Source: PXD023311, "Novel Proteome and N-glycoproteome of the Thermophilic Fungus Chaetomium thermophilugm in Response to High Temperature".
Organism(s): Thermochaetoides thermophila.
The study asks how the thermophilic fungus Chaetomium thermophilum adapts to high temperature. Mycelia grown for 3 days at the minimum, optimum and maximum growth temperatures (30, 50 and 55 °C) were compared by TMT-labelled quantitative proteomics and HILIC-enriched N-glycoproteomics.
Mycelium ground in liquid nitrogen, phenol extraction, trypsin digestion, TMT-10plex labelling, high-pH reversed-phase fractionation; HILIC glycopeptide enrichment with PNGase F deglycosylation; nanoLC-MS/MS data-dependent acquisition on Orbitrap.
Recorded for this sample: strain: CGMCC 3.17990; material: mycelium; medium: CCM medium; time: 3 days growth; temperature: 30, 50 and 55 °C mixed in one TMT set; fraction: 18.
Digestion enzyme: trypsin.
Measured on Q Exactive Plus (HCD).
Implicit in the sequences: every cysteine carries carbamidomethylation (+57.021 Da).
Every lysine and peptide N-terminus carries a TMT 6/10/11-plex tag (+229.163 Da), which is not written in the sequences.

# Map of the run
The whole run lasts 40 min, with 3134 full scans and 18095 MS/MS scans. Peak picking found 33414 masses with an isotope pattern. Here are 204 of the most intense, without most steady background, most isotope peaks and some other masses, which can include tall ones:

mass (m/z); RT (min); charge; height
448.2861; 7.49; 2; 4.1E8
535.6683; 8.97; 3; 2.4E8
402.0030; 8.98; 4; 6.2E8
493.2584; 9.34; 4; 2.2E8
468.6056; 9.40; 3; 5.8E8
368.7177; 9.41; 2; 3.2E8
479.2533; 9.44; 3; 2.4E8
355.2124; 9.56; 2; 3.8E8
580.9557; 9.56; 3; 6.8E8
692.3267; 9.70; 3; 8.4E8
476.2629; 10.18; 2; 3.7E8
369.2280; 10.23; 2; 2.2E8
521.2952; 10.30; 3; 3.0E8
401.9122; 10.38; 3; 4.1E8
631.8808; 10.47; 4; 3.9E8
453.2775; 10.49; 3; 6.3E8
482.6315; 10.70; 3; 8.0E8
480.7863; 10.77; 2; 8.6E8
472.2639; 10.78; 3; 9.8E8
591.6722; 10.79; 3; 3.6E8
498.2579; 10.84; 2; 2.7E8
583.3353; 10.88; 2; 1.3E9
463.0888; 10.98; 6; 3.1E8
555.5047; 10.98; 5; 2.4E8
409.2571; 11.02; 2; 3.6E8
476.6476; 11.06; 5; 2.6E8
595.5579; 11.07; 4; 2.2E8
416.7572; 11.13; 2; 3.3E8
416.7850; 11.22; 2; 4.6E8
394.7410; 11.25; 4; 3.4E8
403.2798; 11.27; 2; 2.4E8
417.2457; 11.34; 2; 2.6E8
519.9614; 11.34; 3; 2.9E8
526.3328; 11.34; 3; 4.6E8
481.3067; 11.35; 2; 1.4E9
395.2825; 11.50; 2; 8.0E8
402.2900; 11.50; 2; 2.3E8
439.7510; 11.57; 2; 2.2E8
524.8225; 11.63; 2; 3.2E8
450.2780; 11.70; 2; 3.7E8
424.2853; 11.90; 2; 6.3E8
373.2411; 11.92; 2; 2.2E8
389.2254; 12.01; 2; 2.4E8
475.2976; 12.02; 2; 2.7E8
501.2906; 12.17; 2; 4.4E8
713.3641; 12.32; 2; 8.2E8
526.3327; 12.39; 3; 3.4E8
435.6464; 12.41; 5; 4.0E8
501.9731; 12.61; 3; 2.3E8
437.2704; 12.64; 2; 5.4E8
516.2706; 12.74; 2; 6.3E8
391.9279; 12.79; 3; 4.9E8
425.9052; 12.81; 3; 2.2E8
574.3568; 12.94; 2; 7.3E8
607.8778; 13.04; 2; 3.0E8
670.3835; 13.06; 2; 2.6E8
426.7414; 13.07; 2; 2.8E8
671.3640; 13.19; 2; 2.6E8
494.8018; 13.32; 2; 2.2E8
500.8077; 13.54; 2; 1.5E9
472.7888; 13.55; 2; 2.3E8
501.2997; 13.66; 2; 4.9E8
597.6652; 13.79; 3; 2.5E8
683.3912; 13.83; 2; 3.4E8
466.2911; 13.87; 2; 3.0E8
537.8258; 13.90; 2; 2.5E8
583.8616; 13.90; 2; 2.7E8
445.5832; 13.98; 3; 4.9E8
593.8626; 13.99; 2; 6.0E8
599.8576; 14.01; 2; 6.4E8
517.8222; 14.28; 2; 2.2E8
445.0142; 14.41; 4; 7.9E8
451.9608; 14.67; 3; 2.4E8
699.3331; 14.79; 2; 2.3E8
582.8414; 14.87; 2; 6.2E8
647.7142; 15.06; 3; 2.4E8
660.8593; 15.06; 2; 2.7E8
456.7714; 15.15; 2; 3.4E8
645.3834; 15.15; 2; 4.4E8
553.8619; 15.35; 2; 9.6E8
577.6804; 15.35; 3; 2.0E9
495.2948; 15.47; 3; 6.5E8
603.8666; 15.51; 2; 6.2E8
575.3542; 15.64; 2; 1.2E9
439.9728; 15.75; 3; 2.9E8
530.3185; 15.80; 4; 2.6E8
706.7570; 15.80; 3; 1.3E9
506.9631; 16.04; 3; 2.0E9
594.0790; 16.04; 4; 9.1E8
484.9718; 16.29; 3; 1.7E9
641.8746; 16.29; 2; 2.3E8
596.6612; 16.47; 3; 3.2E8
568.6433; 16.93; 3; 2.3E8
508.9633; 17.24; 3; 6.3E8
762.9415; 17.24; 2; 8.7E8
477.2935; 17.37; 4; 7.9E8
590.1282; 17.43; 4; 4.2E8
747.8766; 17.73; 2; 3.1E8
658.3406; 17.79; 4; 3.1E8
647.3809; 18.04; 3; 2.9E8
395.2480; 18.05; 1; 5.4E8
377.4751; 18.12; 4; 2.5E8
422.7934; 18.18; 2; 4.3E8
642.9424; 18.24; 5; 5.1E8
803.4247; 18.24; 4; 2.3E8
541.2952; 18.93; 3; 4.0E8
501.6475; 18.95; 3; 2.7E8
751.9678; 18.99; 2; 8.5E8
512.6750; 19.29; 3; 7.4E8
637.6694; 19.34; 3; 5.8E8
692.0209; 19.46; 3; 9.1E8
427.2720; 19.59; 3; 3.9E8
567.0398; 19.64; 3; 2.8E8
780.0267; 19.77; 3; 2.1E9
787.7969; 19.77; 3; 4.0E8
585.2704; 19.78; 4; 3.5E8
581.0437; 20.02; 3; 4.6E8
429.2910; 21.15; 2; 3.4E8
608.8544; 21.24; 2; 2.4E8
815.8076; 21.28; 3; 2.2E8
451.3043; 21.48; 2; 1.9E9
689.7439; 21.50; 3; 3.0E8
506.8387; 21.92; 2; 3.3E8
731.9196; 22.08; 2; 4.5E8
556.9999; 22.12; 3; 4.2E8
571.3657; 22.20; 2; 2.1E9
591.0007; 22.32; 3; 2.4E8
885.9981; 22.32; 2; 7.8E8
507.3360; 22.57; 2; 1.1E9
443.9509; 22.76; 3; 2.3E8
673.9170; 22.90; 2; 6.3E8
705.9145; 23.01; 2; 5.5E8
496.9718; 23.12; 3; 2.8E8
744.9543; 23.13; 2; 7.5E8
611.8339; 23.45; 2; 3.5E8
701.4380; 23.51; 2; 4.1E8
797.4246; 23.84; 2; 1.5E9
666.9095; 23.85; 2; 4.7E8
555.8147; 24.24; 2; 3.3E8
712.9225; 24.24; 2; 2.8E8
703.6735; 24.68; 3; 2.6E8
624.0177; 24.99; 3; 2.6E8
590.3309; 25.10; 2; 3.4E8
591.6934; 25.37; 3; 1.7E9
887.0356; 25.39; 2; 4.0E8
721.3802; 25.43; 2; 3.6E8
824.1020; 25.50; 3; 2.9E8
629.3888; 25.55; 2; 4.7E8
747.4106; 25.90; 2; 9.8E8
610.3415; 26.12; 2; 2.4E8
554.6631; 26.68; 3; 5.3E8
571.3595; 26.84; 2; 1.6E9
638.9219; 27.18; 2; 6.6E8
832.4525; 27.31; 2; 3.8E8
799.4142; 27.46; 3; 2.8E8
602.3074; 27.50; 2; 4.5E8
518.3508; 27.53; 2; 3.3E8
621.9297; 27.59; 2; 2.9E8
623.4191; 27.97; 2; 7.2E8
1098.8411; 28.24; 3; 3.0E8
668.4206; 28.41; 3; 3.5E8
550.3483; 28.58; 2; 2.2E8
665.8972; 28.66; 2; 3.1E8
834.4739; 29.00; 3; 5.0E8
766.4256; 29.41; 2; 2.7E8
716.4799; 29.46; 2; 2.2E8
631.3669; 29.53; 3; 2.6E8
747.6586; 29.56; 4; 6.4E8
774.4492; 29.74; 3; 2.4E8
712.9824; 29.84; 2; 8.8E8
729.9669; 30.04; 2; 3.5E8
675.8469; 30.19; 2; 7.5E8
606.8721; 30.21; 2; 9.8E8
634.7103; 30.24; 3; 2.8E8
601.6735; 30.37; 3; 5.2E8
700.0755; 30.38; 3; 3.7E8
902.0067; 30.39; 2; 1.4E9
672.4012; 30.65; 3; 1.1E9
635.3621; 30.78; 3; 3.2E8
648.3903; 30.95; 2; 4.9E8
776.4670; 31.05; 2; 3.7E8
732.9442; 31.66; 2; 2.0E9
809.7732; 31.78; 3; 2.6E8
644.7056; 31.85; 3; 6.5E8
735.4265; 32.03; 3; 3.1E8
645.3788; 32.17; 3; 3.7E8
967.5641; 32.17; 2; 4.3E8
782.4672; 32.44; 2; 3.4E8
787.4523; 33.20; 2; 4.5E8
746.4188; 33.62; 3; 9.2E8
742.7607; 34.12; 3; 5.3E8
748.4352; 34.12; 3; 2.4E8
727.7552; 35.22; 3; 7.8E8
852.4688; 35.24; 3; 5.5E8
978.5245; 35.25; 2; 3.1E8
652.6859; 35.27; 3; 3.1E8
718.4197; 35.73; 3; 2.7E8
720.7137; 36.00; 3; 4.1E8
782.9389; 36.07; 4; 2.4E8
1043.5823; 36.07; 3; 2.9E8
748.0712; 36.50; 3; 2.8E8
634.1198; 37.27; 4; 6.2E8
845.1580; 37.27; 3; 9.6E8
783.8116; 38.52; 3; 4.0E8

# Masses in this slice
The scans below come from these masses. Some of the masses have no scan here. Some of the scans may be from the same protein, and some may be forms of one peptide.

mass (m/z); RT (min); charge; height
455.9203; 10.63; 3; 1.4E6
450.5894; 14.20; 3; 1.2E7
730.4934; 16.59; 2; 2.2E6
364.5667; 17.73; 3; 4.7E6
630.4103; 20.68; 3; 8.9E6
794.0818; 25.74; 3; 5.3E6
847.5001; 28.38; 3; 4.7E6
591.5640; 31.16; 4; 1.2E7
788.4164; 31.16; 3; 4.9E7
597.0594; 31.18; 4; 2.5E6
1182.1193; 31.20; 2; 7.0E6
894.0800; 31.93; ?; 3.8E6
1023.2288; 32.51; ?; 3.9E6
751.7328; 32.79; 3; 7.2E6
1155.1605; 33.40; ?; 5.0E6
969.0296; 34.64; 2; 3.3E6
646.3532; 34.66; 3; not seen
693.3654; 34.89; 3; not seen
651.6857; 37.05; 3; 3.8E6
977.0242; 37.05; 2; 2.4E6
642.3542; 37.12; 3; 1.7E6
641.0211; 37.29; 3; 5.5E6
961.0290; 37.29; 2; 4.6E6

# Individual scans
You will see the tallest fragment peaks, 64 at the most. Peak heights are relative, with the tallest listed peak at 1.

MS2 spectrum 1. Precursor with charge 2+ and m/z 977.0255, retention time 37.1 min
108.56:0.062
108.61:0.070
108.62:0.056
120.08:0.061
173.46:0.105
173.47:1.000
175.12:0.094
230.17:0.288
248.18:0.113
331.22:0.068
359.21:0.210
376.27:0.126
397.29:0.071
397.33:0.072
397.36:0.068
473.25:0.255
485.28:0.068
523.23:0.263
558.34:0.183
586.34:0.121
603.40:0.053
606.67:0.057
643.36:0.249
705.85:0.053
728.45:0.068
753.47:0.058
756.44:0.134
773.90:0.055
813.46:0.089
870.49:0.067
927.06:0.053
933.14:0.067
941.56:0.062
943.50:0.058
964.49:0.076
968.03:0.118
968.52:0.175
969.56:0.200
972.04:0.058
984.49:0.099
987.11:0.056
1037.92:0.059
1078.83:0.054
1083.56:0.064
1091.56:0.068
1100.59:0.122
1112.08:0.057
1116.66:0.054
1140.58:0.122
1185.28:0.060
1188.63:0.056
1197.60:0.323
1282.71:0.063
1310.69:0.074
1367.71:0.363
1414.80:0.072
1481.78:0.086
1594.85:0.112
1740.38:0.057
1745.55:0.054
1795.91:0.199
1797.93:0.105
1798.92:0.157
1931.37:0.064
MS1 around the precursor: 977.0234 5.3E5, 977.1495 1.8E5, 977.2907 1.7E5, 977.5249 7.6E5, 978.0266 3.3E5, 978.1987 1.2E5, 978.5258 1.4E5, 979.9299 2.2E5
Fragment matches: 175.12 [y_1 +R], 984.49 [y_7], 1083.56 [y_8 +V], 1140.58 [y_9 +G], 1197.60 [y_10 +G], 1310.69 [y_11 +I], 1367.71 [y_12 +G], 1594.85 [y_14 +NI], 359.21 [b_1 +E], 473.25 [b_2 +N], 586.34 [b_3 +I], 643.36 [b_4 +G], 756.44 [b_5 +I], 813.46 [b_6 +G], 870.49 [b_7 +G], 969.56 [b_8 +V], 1100.59 [b_9 +M], 523.23 [y_3-NH3], 1282.71 [b_11-H2O], 331.22 [a_1], 558.34 [a_3], 728.45 [a_5], 941.56 [a_8], 968.03 [precursor-H2O++], 968.52 [precursor-NH3++], 120.08 [imm F], 230.17 [whole tag]
First choice: ENIGIGGVMSLLW(diox)FR
How sure: very likely
Source protein: ATP citrate synthase (CTHT_0015950, G0S246, Chaetomium thermophilum)

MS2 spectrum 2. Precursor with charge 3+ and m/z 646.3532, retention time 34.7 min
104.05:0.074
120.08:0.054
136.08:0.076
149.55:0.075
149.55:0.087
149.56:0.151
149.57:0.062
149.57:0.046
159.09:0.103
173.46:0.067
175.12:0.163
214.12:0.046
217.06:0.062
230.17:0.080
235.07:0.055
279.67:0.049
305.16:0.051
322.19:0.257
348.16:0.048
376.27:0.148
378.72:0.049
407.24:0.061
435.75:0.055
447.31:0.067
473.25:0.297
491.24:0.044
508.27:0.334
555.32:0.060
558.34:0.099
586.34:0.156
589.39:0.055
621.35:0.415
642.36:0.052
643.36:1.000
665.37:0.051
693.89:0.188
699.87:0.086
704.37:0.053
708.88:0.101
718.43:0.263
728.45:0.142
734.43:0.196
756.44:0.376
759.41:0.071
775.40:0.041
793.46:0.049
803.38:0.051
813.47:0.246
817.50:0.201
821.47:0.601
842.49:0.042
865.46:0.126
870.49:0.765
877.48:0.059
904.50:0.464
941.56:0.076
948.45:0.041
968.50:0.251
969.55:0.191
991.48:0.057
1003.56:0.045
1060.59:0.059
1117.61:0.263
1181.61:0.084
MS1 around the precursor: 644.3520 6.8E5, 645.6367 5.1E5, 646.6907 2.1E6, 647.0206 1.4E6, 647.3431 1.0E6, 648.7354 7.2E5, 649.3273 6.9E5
Against scan 1, this peptide measures about 16.00 Da lighter. Recurring here: scan 1's b_2, b_3, b_4, b_5, b_6, b_7, b_8 and y_1. Shifted by that mass: scan 1's y_7 to 968.50, y_10 to 1181.61.
Fragment matches: 175.12 [y_1 +R], 322.19 [y_2 +F], 508.27 [y_3 +W], 621.35 [y_4 +L], 734.43 [y_5 +L], 821.47 [y_6 +S], 968.50 [y_7 +M(ox)], 1181.61 [y_10 +GGV], 473.25 [b_2 +EN], 586.34 [b_3 +I], 643.36 [b_4 +G], 756.44 [b_5 +I], 813.47 [b_6 +G], 870.49 [b_7 +G], 969.55 [b_8 +V], 305.16 [y_2-NH3], 491.24 [y_3-NH3], 904.50 [y_7-CH4SO], 1060.59 [y_9-CH4SO], 1117.61 [y_10-CH4SO], 558.34 [a_3], 728.45 [a_5], 842.49 [a_7], 941.56 [a_8], 214.12 [int. GGV], 217.06 [int. M(ox)S-H2O], 235.07 [int. M(ox)S], 348.16 [int. M(ox)SL], 104.05 [imm M], 120.08 [imm F], 159.09 [imm W], 230.17 [whole tag]
First choice: ENIGIGGVM(ox)SLLWFR
How sure: near certain
Source protein: ATP citrate synthase (CTHT_0015950, G0S246, Chaetomium thermophilum)

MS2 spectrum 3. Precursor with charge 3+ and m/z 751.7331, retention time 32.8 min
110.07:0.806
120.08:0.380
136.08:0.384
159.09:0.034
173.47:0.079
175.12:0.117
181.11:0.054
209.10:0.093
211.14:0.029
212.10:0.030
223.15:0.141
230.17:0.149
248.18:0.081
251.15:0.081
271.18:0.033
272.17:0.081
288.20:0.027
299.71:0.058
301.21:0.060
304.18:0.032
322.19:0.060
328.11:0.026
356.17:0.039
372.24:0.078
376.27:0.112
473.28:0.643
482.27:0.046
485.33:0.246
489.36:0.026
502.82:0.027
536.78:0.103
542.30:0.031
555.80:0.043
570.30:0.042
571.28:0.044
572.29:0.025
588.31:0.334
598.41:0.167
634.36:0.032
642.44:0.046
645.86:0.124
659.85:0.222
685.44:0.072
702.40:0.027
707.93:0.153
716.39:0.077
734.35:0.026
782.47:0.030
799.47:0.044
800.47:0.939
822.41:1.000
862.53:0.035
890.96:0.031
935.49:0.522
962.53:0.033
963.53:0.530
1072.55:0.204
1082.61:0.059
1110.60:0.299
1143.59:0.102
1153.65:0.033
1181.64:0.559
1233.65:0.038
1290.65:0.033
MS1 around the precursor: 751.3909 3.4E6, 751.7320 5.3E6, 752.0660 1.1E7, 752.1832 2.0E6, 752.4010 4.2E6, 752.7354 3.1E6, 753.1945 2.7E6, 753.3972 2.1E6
Fragment matches: 175.12 [y_1 +R], 288.20 [y_2 +L], 473.28 [y_4 +GQ], 588.31 [y_5 +N(deam)], 822.41 [y_7 +AY], 935.49 [y_8 +I], 1072.55 [y_9 +H], 536.78 [y_9++], 1143.59 [y_10 +A], 572.29 [y_10++], 1290.65 [y_11 +F], 301.21 [b_1 +A], 372.24 [b_2 +A], 485.33 [b_3 +L], 598.41 [b_4 +L], 685.44 [b_5 +S], 800.47 [b_6 +D], 963.53 [b_7 +Y], 1110.60 [b_8 +F], 1181.64 [b_9 +A], 659.85 [b_10++ +H], 716.39 [b_11++ +I], 890.96 [b_14++ +AYN(deam)], 271.18 [y_2-NH3], 571.28 [y_5-NH3], 734.35 [y_6-NH3], 782.47 [b_6-H2O], 1082.61 [a_8], 1153.65 [a_9], 181.11 [int. AH-CO], 209.10 [int. AH], 223.15 [int. HI-CO], 251.15 [int. HI], 322.19 [int. AHI], 356.17 [int. FAH], 110.07 [imm H], 120.08 [imm F], 136.08 [imm Y], 230.17 [whole tag]
First choice: AALLSDYFAHIAYN(deam)GQLR
How sure: near certain
Source protein: glutamate--tRNA ligase (CTHT_0024950, G0S5P0, Chaetomium thermophilum)

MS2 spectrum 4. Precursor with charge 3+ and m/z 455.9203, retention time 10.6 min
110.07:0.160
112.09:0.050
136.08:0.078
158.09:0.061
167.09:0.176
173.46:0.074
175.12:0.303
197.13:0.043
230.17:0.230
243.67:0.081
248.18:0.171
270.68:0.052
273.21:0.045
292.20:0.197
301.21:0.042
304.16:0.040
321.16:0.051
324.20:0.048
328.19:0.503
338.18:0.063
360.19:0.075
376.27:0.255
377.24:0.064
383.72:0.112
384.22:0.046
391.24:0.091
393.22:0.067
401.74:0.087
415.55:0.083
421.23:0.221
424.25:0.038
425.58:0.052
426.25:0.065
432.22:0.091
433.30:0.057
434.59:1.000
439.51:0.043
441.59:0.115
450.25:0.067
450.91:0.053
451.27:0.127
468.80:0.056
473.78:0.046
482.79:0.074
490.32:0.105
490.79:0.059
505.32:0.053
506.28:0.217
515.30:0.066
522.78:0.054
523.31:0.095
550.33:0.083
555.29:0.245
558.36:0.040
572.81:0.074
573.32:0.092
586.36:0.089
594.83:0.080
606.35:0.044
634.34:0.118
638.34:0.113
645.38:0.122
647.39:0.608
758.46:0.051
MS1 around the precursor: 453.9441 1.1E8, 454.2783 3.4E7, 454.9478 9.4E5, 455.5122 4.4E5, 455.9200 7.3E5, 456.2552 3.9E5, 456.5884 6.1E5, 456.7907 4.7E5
Fragment matches: 175.12 [y_1 +R], 338.18 [y_2 +Y], 451.27 [y_3 +I], 550.33 [y_4 +V], 647.39 [y_5 +P], 324.20 [y_5++], 301.21 [b_1 +A], 360.19 [b_4++ +M(ox)RD], 158.09 [y_1-NH3], 321.16 [y_2-NH3], 506.28 [b_7-NH3++], 273.21 [a_1], 434.59 [precursor-CH4SO+++], 450.25 [precursor-NH3+++], 112.09 [imm R-NH3], 136.08 [imm Y], 230.17 [whole tag]
First choice: AM(ox)RDPVIYR
How sure: near certain
Source protein: glutamate--tRNA ligase (CTHT_0024950, G0S5P0, Chaetomium thermophilum)

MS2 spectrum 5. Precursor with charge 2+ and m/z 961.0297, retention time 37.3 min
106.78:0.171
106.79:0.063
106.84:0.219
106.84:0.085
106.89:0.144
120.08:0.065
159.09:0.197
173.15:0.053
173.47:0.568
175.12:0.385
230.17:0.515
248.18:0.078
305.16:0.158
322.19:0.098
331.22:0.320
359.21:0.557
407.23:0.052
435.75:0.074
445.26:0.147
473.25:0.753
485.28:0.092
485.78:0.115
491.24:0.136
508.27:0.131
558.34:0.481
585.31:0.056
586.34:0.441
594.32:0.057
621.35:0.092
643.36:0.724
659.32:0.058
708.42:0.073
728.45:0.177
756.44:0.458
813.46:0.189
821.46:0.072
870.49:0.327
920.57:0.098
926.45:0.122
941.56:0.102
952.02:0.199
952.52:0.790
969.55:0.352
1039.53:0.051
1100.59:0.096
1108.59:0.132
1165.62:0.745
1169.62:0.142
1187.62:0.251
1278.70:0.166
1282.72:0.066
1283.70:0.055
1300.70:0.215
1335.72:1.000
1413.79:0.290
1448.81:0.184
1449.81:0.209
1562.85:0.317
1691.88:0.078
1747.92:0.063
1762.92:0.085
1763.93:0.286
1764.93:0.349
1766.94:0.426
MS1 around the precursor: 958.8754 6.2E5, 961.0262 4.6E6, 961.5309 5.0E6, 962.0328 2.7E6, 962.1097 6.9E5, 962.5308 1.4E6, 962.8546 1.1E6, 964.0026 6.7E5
Compared with scan 2, this peptide measures about 15.99 Da lighter. The peaks in common include scan 2's b_6, b_7, b_8, y_1, y_2, y_3, y_4 and y_6. Shifted by that mass: scan 2's y_10 to 1165.62.
Fragment matches: 175.12 [y_1 +R], 322.19 [y_2 +F], 508.27 [y_3 +W], 621.35 [y_4 +L], 821.46 [y_6 +SL], 1108.59 [y_9 +GVM], 1165.62 [y_10 +G], 1278.70 [y_11 +I], 1335.72 [y_12 +G], 1448.81 [y_13 +I], 1562.85 [y_14 +N], 359.21 [b_1 +E], 473.25 [b_2 +N], 586.34 [b_3 +I], 643.36 [b_4 +G], 756.44 [b_5 +I], 813.46 [b_6 +G], 870.49 [b_7 +G], 969.55 [b_8 +V], 1100.59 [b_9 +M], 1187.62 [b_10 +S], 1300.70 [b_11 +L], 1413.79 [b_12 +L], 305.16 [y_2-NH3], 491.24 [y_3-NH3], 1169.62 [b_10-H2O], 331.22 [a_1], 445.26 [a_2], 558.34 [a_3], 728.45 [a_5], 941.56 [a_8], 952.02 [precursor-H2O++], 120.08 [imm F], 159.09 [imm W], 230.17 [whole tag], 1449.81 [y_13 13C]
First choice: ENIGIGGVMSLLWFR
How sure: near certain
Source protein: ATP citrate synthase (CTHT_0015950, G0S246, Chaetomium thermophilum)

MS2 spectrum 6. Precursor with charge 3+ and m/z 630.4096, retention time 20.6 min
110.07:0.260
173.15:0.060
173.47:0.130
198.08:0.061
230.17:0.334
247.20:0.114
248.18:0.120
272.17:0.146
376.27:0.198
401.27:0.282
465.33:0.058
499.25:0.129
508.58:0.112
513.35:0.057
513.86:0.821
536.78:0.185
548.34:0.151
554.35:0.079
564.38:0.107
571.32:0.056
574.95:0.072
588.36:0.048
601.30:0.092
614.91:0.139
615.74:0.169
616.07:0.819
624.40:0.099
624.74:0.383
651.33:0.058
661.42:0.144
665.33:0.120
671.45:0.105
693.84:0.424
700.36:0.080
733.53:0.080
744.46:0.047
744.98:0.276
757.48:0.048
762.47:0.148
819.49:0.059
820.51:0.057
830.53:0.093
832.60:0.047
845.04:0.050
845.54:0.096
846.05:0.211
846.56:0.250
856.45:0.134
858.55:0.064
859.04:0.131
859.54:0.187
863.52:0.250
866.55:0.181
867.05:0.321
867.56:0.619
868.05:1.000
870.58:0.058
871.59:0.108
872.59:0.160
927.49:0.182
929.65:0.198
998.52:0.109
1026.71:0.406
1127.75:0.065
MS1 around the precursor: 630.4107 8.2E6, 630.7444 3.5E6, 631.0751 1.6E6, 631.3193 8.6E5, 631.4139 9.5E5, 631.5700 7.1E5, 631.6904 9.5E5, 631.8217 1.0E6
Fragment matches: none made
First choice: no peptide assigned

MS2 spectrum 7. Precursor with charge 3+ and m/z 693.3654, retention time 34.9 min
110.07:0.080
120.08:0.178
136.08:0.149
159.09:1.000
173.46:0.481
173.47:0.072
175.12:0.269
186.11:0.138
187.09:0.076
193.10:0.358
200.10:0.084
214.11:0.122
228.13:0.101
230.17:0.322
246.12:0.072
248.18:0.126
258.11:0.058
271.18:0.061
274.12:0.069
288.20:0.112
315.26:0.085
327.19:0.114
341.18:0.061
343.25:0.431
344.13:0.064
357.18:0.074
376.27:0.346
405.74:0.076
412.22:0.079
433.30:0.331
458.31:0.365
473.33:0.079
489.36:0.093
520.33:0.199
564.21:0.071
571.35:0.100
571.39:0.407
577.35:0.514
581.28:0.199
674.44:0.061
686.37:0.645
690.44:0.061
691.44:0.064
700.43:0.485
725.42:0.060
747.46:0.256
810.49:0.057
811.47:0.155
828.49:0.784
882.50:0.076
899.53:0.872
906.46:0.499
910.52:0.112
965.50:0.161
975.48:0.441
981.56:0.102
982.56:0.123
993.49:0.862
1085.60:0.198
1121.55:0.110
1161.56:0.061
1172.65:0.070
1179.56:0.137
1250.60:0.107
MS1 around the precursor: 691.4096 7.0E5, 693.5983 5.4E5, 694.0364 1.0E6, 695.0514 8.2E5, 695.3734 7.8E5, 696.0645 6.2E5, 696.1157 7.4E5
Fragment matches: none made
First choice: unidentified

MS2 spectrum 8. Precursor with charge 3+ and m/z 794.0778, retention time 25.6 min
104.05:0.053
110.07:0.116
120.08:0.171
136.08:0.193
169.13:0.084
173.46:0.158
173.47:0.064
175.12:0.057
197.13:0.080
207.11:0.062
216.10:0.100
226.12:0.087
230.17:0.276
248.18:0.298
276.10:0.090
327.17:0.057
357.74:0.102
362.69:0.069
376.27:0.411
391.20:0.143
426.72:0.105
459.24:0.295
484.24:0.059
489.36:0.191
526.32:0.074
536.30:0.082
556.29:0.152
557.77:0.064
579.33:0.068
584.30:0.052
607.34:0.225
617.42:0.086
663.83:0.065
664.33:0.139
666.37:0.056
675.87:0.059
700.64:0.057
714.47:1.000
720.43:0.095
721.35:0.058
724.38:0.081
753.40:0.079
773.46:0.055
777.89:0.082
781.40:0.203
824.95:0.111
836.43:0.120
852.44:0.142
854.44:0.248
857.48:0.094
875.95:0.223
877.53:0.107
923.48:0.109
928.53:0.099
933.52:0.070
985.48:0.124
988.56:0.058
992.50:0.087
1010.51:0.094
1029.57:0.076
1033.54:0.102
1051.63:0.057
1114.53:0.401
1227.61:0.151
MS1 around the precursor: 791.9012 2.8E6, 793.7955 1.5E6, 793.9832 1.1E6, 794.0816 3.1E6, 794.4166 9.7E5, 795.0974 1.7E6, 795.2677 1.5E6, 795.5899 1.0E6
Fragment matches: 376.27 [y_1 +K], 489.36 [y_2 +I], 617.42 [y_3 +Q], 714.47 [y_4 +P], 357.74 [y_4++], 877.53 [y_5 +Y], 579.33 [b_3 +SVY], 666.37 [b_4 +S], 753.40 [b_5 +S], 854.44 [b_6 +T], 985.48 [b_7 +M], 1114.53 [b_8 +E], 1227.61 [b_9 +L], 988.56 [y_6-NH3], 836.43 [b_6-H2O], 104.05 [imm M], 136.08 [imm Y], 230.17 [whole tag]
First choice: SVYSSTMELM(ox)QYPQIK isolated at M+1
How sure: likely
Alternative assignments: SVYSSTMELM(ox)Q(deam)YPQIK (long shot)
Either deamidation, or the instrument picked a heavier isotope.
Source protein: ATP citrate synthase (CTHT_0015950, G0S246, Chaetomium thermophilum)

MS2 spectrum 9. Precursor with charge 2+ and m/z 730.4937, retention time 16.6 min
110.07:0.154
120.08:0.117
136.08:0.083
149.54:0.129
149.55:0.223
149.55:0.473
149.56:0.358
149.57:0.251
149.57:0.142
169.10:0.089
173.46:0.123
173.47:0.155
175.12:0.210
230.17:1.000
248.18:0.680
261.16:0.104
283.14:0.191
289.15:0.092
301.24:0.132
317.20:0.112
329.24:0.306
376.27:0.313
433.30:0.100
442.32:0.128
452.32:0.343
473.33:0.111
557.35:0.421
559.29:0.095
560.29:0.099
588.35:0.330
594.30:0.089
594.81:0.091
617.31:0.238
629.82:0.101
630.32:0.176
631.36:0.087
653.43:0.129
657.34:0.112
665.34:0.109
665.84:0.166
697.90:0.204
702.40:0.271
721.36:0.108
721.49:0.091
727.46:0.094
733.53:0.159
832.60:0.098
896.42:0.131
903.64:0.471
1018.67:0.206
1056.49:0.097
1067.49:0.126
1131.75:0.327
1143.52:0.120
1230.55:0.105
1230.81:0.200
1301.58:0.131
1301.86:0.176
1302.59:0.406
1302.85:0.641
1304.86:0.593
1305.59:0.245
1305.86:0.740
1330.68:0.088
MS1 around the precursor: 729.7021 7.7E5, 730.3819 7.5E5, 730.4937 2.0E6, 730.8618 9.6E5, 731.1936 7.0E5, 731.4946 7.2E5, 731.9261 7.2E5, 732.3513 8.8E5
Fragment matches: 376.27 [y_1 +K], 733.53 [y_2 +K], 832.60 [y_3 +V], 903.64 [y_4 +A], 452.32 [y_4++], 1131.75 [y_6 +ID], 329.24 [b_1 +V], 442.32 [b_2 +I], 557.35 [b_3 +D], 727.46 [b_5 +AV], 301.24 [a_1], 721.49 [precursor-H2O++], 230.17 [whole tag]
First choice: VIDAVKK
How sure: near certain
Source protein: ATP citrate synthase (CTHT_0015950, G0S246, Chaetomium thermophilum)

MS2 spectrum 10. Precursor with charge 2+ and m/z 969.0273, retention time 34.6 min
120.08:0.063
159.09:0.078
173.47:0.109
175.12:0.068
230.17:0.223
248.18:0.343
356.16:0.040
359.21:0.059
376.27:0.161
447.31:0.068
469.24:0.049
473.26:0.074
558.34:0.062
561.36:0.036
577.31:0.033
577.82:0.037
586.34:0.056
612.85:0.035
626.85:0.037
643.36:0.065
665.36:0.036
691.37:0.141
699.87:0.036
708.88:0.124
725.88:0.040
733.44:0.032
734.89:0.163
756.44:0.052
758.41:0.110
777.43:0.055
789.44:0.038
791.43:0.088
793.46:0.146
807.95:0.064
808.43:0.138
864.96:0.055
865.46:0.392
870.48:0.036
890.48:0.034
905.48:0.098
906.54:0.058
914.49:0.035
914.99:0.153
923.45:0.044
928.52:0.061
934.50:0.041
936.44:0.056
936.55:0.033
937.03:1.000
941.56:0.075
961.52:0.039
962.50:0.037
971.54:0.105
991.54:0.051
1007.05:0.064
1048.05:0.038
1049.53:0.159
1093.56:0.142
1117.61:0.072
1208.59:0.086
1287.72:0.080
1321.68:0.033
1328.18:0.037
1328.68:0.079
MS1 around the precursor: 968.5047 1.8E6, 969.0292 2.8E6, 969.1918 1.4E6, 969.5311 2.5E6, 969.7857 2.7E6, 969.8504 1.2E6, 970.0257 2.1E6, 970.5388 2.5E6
Same neutral mass as scan 2, in a different charge state and at about the same time. Shared peaks include that scan's b_2, b_3, b_4, b_5, b_7 and y_1.
Fragment matches: 175.12 [y_1 +R], 359.21 [b_1 +E], 473.26 [b_2 +N], 586.34 [b_3 +I], 643.36 [b_4 +G], 756.44 [b_5 +I], 870.48 [b_7 +GG], 1117.61 [y_10-CH4SO], 1287.72 [y_12-CH4SO], 558.34 [a_3], 937.03 [precursor-CH4SO++], 120.08 [imm F], 159.09 [imm W], 230.17 [whole tag]
First choice: ENIGIGGVM(ox)SLLWFR
How sure: very likely
Source protein: ATP citrate synthase (CTHT_0015950, G0S246, Chaetomium thermophilum)

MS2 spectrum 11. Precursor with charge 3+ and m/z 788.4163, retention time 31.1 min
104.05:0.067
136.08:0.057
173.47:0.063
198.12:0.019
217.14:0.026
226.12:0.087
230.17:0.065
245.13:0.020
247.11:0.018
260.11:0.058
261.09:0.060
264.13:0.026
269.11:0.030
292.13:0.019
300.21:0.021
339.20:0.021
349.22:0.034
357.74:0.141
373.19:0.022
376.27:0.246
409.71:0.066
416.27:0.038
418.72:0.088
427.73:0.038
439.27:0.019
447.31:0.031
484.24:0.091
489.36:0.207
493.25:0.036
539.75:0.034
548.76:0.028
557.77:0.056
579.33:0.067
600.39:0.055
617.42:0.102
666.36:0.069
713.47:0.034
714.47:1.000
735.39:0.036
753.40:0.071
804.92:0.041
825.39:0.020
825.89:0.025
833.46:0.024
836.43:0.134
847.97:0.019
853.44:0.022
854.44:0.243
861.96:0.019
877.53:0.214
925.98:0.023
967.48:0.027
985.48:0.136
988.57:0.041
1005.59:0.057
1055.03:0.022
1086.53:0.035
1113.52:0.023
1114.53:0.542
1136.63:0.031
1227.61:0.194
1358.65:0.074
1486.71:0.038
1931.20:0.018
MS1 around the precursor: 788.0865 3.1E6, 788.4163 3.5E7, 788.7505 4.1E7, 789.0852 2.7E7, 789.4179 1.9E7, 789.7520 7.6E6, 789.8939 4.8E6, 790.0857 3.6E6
Fragment matches: 376.27 [y_1 +K], 489.36 [y_2 +I], 617.42 [y_3 +Q], 714.47 [y_4 +P], 357.74 [y_4++], 877.53 [y_5 +Y], 439.27 [y_5++], 1005.59 [y_6 +Q], 1136.63 [y_7 +M], 416.27 [b_2 +SV], 579.33 [b_3 +Y], 666.36 [b_4 +S], 753.40 [b_5 +S], 854.44 [b_6 +T], 985.48 [b_7 +M], 1114.53 [b_8 +E], 1227.61 [b_9 +L], 1358.65 [b_10 +M], 1486.71 [b_11 +Q], 600.39 [y_3-NH3], 349.22 [y_4-NH3++], 988.57 [y_6-NH3], 735.39 [b_5-H2O], 836.43 [b_6-H2O], 967.48 [b_7-H2O], 1086.53 [a_8], 198.12 [int. PQ-CO], 217.14 [int. LM-CO], 226.12 [int. PQ], 245.13 [int. LM], 260.11 [int. MQ], 261.09 [int. ME], 264.13 [int. QY-CO], 292.13 [int. QY], 339.20 [int. PQI], 373.19 [int. LMQ], 104.05 [imm M], 136.08 [imm Y], 230.17 [whole tag]
First choice: SVYSSTMELMQYPQIK
How sure: near certain
Source protein: ATP citrate synthase (CTHT_0015950, G0S246, Chaetomium thermophilum)

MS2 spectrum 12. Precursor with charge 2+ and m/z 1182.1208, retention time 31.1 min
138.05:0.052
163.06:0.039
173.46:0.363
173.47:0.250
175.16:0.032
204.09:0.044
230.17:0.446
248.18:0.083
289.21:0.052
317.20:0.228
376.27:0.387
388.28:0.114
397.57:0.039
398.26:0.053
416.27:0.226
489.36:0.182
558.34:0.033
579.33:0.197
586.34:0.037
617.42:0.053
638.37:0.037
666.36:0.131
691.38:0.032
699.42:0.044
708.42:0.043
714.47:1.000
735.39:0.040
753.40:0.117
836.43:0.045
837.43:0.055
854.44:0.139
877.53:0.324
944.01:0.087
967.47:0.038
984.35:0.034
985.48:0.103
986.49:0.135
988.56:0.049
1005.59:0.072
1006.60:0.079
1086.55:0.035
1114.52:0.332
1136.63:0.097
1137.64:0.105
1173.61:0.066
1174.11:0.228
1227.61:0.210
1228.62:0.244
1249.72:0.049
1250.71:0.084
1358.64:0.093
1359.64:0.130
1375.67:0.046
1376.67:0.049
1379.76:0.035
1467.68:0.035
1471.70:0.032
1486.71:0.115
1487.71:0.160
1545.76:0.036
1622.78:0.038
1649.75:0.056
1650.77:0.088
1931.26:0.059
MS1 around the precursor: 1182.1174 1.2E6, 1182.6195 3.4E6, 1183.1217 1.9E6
Same neutral mass as scan 11, at another charge and at about the same time. Recurring here: scan 11's b_11, y_1, y_2, y_3, y_4, y_5, y_6 and y_7.
Fragment matches: 376.27 [y_1 +K], 489.36 [y_2 +I], 617.42 [y_3 +Q], 714.47 [y_4 +P], 877.53 [y_5 +Y], 1005.59 [y_6 +Q], 1136.63 [y_7 +M], 1249.72 [y_8 +L], 317.20 [b_1 +S], 416.27 [b_2 +V], 579.33 [b_3 +Y], 666.36 [b_4 +S], 753.40 [b_5 +S], 854.44 [b_6 +T], 985.48 [b_7 +M], 1114.52 [b_8 +E], 1227.61 [b_9 +L], 1358.64 [b_10 +M], 1486.71 [b_11 +Q], 988.56 [y_6-NH3], 398.26 [b_2-H2O], 735.39 [b_5-H2O], 836.43 [b_6-H2O], 967.47 [b_7-H2O], 289.21 [a_1], 388.28 [a_2], 638.37 [a_4], 1173.61 [precursor-NH3++], 230.17 [whole tag], 1006.60 [y_6 13C], 1137.64 [y_7 13C], 1228.62 [b_9 13C], 1359.64 [b_10 13C], 1487.71 [b_11 13C]
First choice: SVYSSTMELMQYPQIK
How sure: near certain
Source protein: ATP citrate synthase (CTHT_0015950, G0S246, Chaetomium thermophilum)

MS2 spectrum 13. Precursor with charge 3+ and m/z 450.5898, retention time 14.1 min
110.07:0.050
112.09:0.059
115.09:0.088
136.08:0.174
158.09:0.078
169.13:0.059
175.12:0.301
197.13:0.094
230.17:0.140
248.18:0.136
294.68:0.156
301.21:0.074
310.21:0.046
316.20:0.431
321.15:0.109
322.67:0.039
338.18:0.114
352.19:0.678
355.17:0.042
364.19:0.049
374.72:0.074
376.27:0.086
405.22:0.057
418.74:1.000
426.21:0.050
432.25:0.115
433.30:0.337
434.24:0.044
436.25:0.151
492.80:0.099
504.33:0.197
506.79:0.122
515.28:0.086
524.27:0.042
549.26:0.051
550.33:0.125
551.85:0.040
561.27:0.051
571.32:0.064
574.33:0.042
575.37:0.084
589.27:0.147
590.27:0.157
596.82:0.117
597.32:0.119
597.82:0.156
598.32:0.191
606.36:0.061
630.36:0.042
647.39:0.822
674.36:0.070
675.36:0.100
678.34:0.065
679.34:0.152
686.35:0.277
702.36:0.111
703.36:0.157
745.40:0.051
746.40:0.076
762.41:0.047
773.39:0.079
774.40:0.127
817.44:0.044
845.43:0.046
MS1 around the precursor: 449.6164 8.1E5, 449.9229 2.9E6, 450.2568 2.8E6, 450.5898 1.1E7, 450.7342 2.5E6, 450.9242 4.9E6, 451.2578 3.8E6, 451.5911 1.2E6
Compared with scan 4, this peptide measures about 15.99 Da lighter. The peaks in common include scan 4's b_1, y_1, y_2, y_4 and y_5. Moved by the same mass, divided by the ion's charge: that scan's b_4++ to 352.19.
Fragment matches: 175.12 [y_1 +R], 338.18 [y_2 +Y], 550.33 [y_4 +VI], 647.39 [y_5 +P], 762.41 [y_6 +D], 301.21 [b_1 +A], 432.25 [b_2 +M], 294.68 [b_3++ +R], 352.19 [b_4++ +D], 506.79 [b_7++ +PVI], 158.09 [y_1-NH3], 321.15 [y_2-NH3], 434.24 [y_3-NH3], 630.36 [y_5-NH3], 571.32 [b_3-NH3], 686.35 [b_4-NH3], 310.21 [int. PVI], 112.09 [imm R-NH3], 136.08 [imm Y], 230.17 [whole tag]
First choice: AMRDPVIYR
How sure: near certain
Source protein: glutamate--tRNA ligase (CTHT_0024950, G0S5P0, Chaetomium thermophilum)

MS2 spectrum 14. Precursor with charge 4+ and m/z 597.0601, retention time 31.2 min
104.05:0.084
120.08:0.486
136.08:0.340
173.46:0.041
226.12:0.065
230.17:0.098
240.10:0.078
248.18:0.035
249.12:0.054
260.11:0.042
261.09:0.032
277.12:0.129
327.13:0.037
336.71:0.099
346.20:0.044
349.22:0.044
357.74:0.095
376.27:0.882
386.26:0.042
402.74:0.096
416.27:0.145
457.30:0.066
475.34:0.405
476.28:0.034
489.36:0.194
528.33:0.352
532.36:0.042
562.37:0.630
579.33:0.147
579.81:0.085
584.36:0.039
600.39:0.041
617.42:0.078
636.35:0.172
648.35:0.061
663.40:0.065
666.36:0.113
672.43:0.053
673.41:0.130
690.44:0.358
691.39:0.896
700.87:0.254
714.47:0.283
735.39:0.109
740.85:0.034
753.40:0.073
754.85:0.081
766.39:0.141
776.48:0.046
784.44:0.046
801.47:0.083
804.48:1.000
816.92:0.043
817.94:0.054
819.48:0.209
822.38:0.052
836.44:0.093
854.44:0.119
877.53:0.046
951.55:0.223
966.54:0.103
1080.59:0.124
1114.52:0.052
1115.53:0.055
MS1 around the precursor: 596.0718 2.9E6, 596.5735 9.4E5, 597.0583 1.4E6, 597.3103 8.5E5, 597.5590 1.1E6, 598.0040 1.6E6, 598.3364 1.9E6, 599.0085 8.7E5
Fragment matches: none made
First choice: unassigned

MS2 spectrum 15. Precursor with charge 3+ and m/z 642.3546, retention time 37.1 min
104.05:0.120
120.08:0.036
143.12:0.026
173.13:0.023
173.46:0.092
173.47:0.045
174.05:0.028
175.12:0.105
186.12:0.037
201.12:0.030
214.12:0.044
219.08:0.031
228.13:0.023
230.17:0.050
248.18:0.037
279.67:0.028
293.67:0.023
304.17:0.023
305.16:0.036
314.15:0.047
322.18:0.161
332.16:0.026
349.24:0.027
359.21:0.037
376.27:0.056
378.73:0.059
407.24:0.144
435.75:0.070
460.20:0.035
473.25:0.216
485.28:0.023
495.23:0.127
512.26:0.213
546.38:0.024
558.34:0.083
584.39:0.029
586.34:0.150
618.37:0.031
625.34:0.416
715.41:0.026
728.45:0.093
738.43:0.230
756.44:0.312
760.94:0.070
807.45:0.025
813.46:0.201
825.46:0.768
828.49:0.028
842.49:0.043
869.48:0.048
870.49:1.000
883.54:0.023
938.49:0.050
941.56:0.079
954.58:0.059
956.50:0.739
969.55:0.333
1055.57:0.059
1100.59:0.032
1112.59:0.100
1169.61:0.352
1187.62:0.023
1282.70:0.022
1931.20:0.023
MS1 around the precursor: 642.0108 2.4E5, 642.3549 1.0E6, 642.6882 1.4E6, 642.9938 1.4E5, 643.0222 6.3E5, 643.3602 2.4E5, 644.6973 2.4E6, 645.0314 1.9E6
Compared with scan 5, the neutral mass is about 4.00 Da heavier. Recurring here: that scan's b_5, b_6, b_7, b_8, b_9, b_10, y_1 and y_2. Moved by the same mass: scan 5's y_3 to 512.26, y_4 to 625.34, y_6 to 825.46, y_9 to 1112.59, y_10 to 1169.61.
Fragment matches: 175.12 [y_1 +R], 322.18 [y_2 +F], 512.26 [y_3 +W(kyn)], 625.34 [y_4 +L], 738.43 [y_5 +L], 825.46 [y_6 +S], 956.50 [y_7 +M], 1055.57 [y_8 +V], 1112.59 [y_9 +G], 1169.61 [y_10 +G], 1282.70 [y_11 +I], 359.21 [b_1 +E], 473.25 [b_2 +N], 586.34 [b_3 +I], 756.44 [b_5 +GI], 813.46 [b_6 +G], 870.49 [b_7 +G], 969.55 [b_8 +V], 1100.59 [b_9 +M], 1187.62 [b_10 +S], 305.16 [y_2-NH3], 495.23 [y_3-NH3], 807.45 [y_6-H2O], 938.49 [y_7-H2O], 558.34 [a_3], 728.45 [a_5], 842.49 [a_7], 941.56 [a_8], 173.13 [int. SL-CO], 201.12 [int. SL], 214.12 [int. GGV], 219.08 [int. MS], 228.13 [int. NI], 304.17 [int. LW(kyn)], 314.15 [int. MSL-H2O], 332.16 [int. MSL], 104.05 [imm M], 120.08 [imm F], 230.17 [whole tag]
First choice: ENIGIGGVMSLLW(kyn)FR
How sure: very likely
Source protein: ATP citrate synthase (CTHT_0015950, G0S246, Chaetomium thermophilum)

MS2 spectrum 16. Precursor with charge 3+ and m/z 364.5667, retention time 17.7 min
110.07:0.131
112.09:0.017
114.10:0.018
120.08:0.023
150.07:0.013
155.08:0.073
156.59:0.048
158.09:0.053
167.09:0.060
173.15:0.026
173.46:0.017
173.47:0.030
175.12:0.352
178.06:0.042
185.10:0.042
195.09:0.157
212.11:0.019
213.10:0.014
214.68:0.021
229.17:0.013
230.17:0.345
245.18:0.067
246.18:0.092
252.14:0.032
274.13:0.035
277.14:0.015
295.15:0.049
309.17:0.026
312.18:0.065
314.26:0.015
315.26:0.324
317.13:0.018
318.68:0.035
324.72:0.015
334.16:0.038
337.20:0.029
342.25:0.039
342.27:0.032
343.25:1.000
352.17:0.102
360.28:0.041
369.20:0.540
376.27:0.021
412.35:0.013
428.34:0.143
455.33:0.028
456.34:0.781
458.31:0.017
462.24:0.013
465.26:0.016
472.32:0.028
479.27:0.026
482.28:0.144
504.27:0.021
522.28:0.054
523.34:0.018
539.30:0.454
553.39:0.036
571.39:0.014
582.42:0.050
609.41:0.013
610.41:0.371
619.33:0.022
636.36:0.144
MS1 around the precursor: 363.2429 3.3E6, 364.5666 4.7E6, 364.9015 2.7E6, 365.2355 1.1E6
Fragment matches: 175.12 [y_1 +R], 312.18 [y_2 +H], 156.59 [y_2++], 369.20 [y_3 +G], 185.10 [y_3++], 482.28 [y_4 +I], 539.30 [y_5 +G], 636.36 [y_6 +P], 318.68 [y_6++], 343.25 [b_1 +L], 456.34 [b_2 +I], 553.39 [b_3 +P], 610.41 [b_4 +G], 158.09 [y_1-NH3], 295.15 [y_2-NH3], 352.17 [y_3-NH3], 465.26 [y_4-NH3], 522.28 [y_5-NH3], 619.33 [y_6-NH3], 315.26 [a_1], 428.34 [a_2], 582.42 [a_4], 155.08 [int. PG], 167.09 [int. GH-CO], 195.09 [int. GH], 462.24 [int. PGIGH], 110.07 [imm H], 112.09 [imm R-NH3], 230.17 [whole tag]
First choice: LIPGIGHR
How sure: near certain
Source protein: ATP citrate synthase (CTHT_0015950, G0S246, Chaetomium thermophilum)

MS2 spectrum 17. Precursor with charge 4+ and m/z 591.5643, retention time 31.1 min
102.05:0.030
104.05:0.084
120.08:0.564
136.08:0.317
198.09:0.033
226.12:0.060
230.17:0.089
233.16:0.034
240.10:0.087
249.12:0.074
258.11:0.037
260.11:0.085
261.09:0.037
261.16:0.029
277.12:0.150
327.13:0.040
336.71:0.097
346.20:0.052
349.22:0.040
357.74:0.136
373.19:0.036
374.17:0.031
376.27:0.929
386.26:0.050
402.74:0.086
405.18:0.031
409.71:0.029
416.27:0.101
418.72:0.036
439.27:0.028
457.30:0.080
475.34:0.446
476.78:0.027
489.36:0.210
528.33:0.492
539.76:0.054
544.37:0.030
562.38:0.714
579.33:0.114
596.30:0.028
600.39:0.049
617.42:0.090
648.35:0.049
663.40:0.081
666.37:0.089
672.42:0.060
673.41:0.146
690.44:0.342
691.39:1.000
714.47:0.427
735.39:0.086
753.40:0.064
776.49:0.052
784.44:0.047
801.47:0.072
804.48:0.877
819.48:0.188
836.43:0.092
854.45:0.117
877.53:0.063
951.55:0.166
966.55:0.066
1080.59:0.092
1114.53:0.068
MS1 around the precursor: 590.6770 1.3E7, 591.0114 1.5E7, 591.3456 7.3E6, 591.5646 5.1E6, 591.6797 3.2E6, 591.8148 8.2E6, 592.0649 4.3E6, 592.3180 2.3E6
Same neutral mass as scan 11, at another charge and at about the same time. Recurring here: scan 11's b_8, y_1, y_2, y_3, y_4, y_4++, y_5 and y_5++.
Fragment matches: 376.27 [y_1 +K], 489.36 [y_2 +I], 617.42 [y_3 +Q], 714.47 [y_4 +P], 357.74 [y_4++], 877.53 [y_5 +Y], 439.27 [y_5++], 416.27 [b_2 +SV], 579.33 [b_3 +Y], 666.37 [b_4 +S], 753.40 [b_5 +S], 854.45 [b_6 +T], 1114.53 [b_8 +ME], 600.39 [y_3-NH3], 349.22 [y_4-NH3++], 648.35 [b_4-H2O], 735.39 [b_5-H2O], 836.43 [b_6-H2O], 373.19 [int. LMQ], 374.17 [int. MEL], 102.05 [imm E], 104.05 [imm M], 136.08 [imm Y], 230.17 [whole tag]
First choice: SVYSSTMELMQYPQIK
How sure: near certain
Source protein: ATP citrate synthase (CTHT_0015950, G0S246, Chaetomium thermophilum)
Looks chimeric with: GVAAYLFEQSVK (3+, m/z 590.68): 386.26 [b_2], 457.30 [b_3], 475.34 [y_2], 528.33 [b_4], 562.38 [y_3], 690.44 [y_4], 691.39 [b_5], 804.48 [b_6], 819.48 [y_5], 951.55 [b_7], 966.55 [y_6], 1080.59 [b_8]

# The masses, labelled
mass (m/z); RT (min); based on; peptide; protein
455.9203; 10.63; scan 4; AM(ox)RDPVIYR; glutamate--tRNA ligase (G0S5P0)
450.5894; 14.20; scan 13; AMRDPVIYR; glutamate--tRNA ligase (G0S5P0)
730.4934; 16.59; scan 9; VIDAVKK; ATP citrate synthase (G0S246)
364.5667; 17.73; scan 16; LIPGIGHR; ATP citrate synthase (G0S246)
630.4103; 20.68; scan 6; unknown; -
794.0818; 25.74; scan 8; SVYSSTMELM(ox)QYPQIK isolated at M+1 (uncertain); ATP citrate synthase (G0S246)
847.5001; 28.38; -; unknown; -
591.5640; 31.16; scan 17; SVYSSTMELMQYPQIK; ATP citrate synthase (G0S246)
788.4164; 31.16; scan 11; SVYSSTMELMQYPQIK; ATP citrate synthase (G0S246)
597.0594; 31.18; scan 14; unknown; -
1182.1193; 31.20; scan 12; SVYSSTMELMQYPQIK; ATP citrate synthase (G0S246)
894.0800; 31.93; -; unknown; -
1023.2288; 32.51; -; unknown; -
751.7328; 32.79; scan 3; AALLSDYFAHIAYN(deam)GQLR; glutamate--tRNA ligase (G0S5P0)
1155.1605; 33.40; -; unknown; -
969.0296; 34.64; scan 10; ENIGIGGVM(ox)SLLWFR; ATP citrate synthase (G0S246)
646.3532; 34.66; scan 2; ENIGIGGVM(ox)SLLWFR; ATP citrate synthase (G0S246)
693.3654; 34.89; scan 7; unknown; -
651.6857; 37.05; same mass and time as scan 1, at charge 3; ENIGIGGVMSLLW(diox)FR; ATP citrate synthase (G0S246)
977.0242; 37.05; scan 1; ENIGIGGVMSLLW(diox)FR; ATP citrate synthase (G0S246)
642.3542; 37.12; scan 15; ENIGIGGVMSLLW(kyn)FR; ATP citrate synthase (G0S246)
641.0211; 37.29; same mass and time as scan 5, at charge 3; ENIGIGGVMSLLWFR; ATP citrate synthase (G0S246)
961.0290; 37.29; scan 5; ENIGIGGVMSLLWFR; ATP citrate synthase (G0S246)

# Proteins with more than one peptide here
- Scans 1, 2, 5, 8, 9, 10, 11, 12, 15, 16 and 17: 4 peptides of ATP citrate synthase (CTHT_0015950, G0S246, Chaetomium thermophilum). These scans cover residues 122-137, 272-278, 410-424 and 514-521 of its 659 residues.
- Scans 3, 4 and 13: 2 peptides of glutamate--tRNA ligase (CTHT_0024950, G0S5P0, Chaetomium thermophilum). These scans cover residues 140-157 and 274-282 of its 637 residues.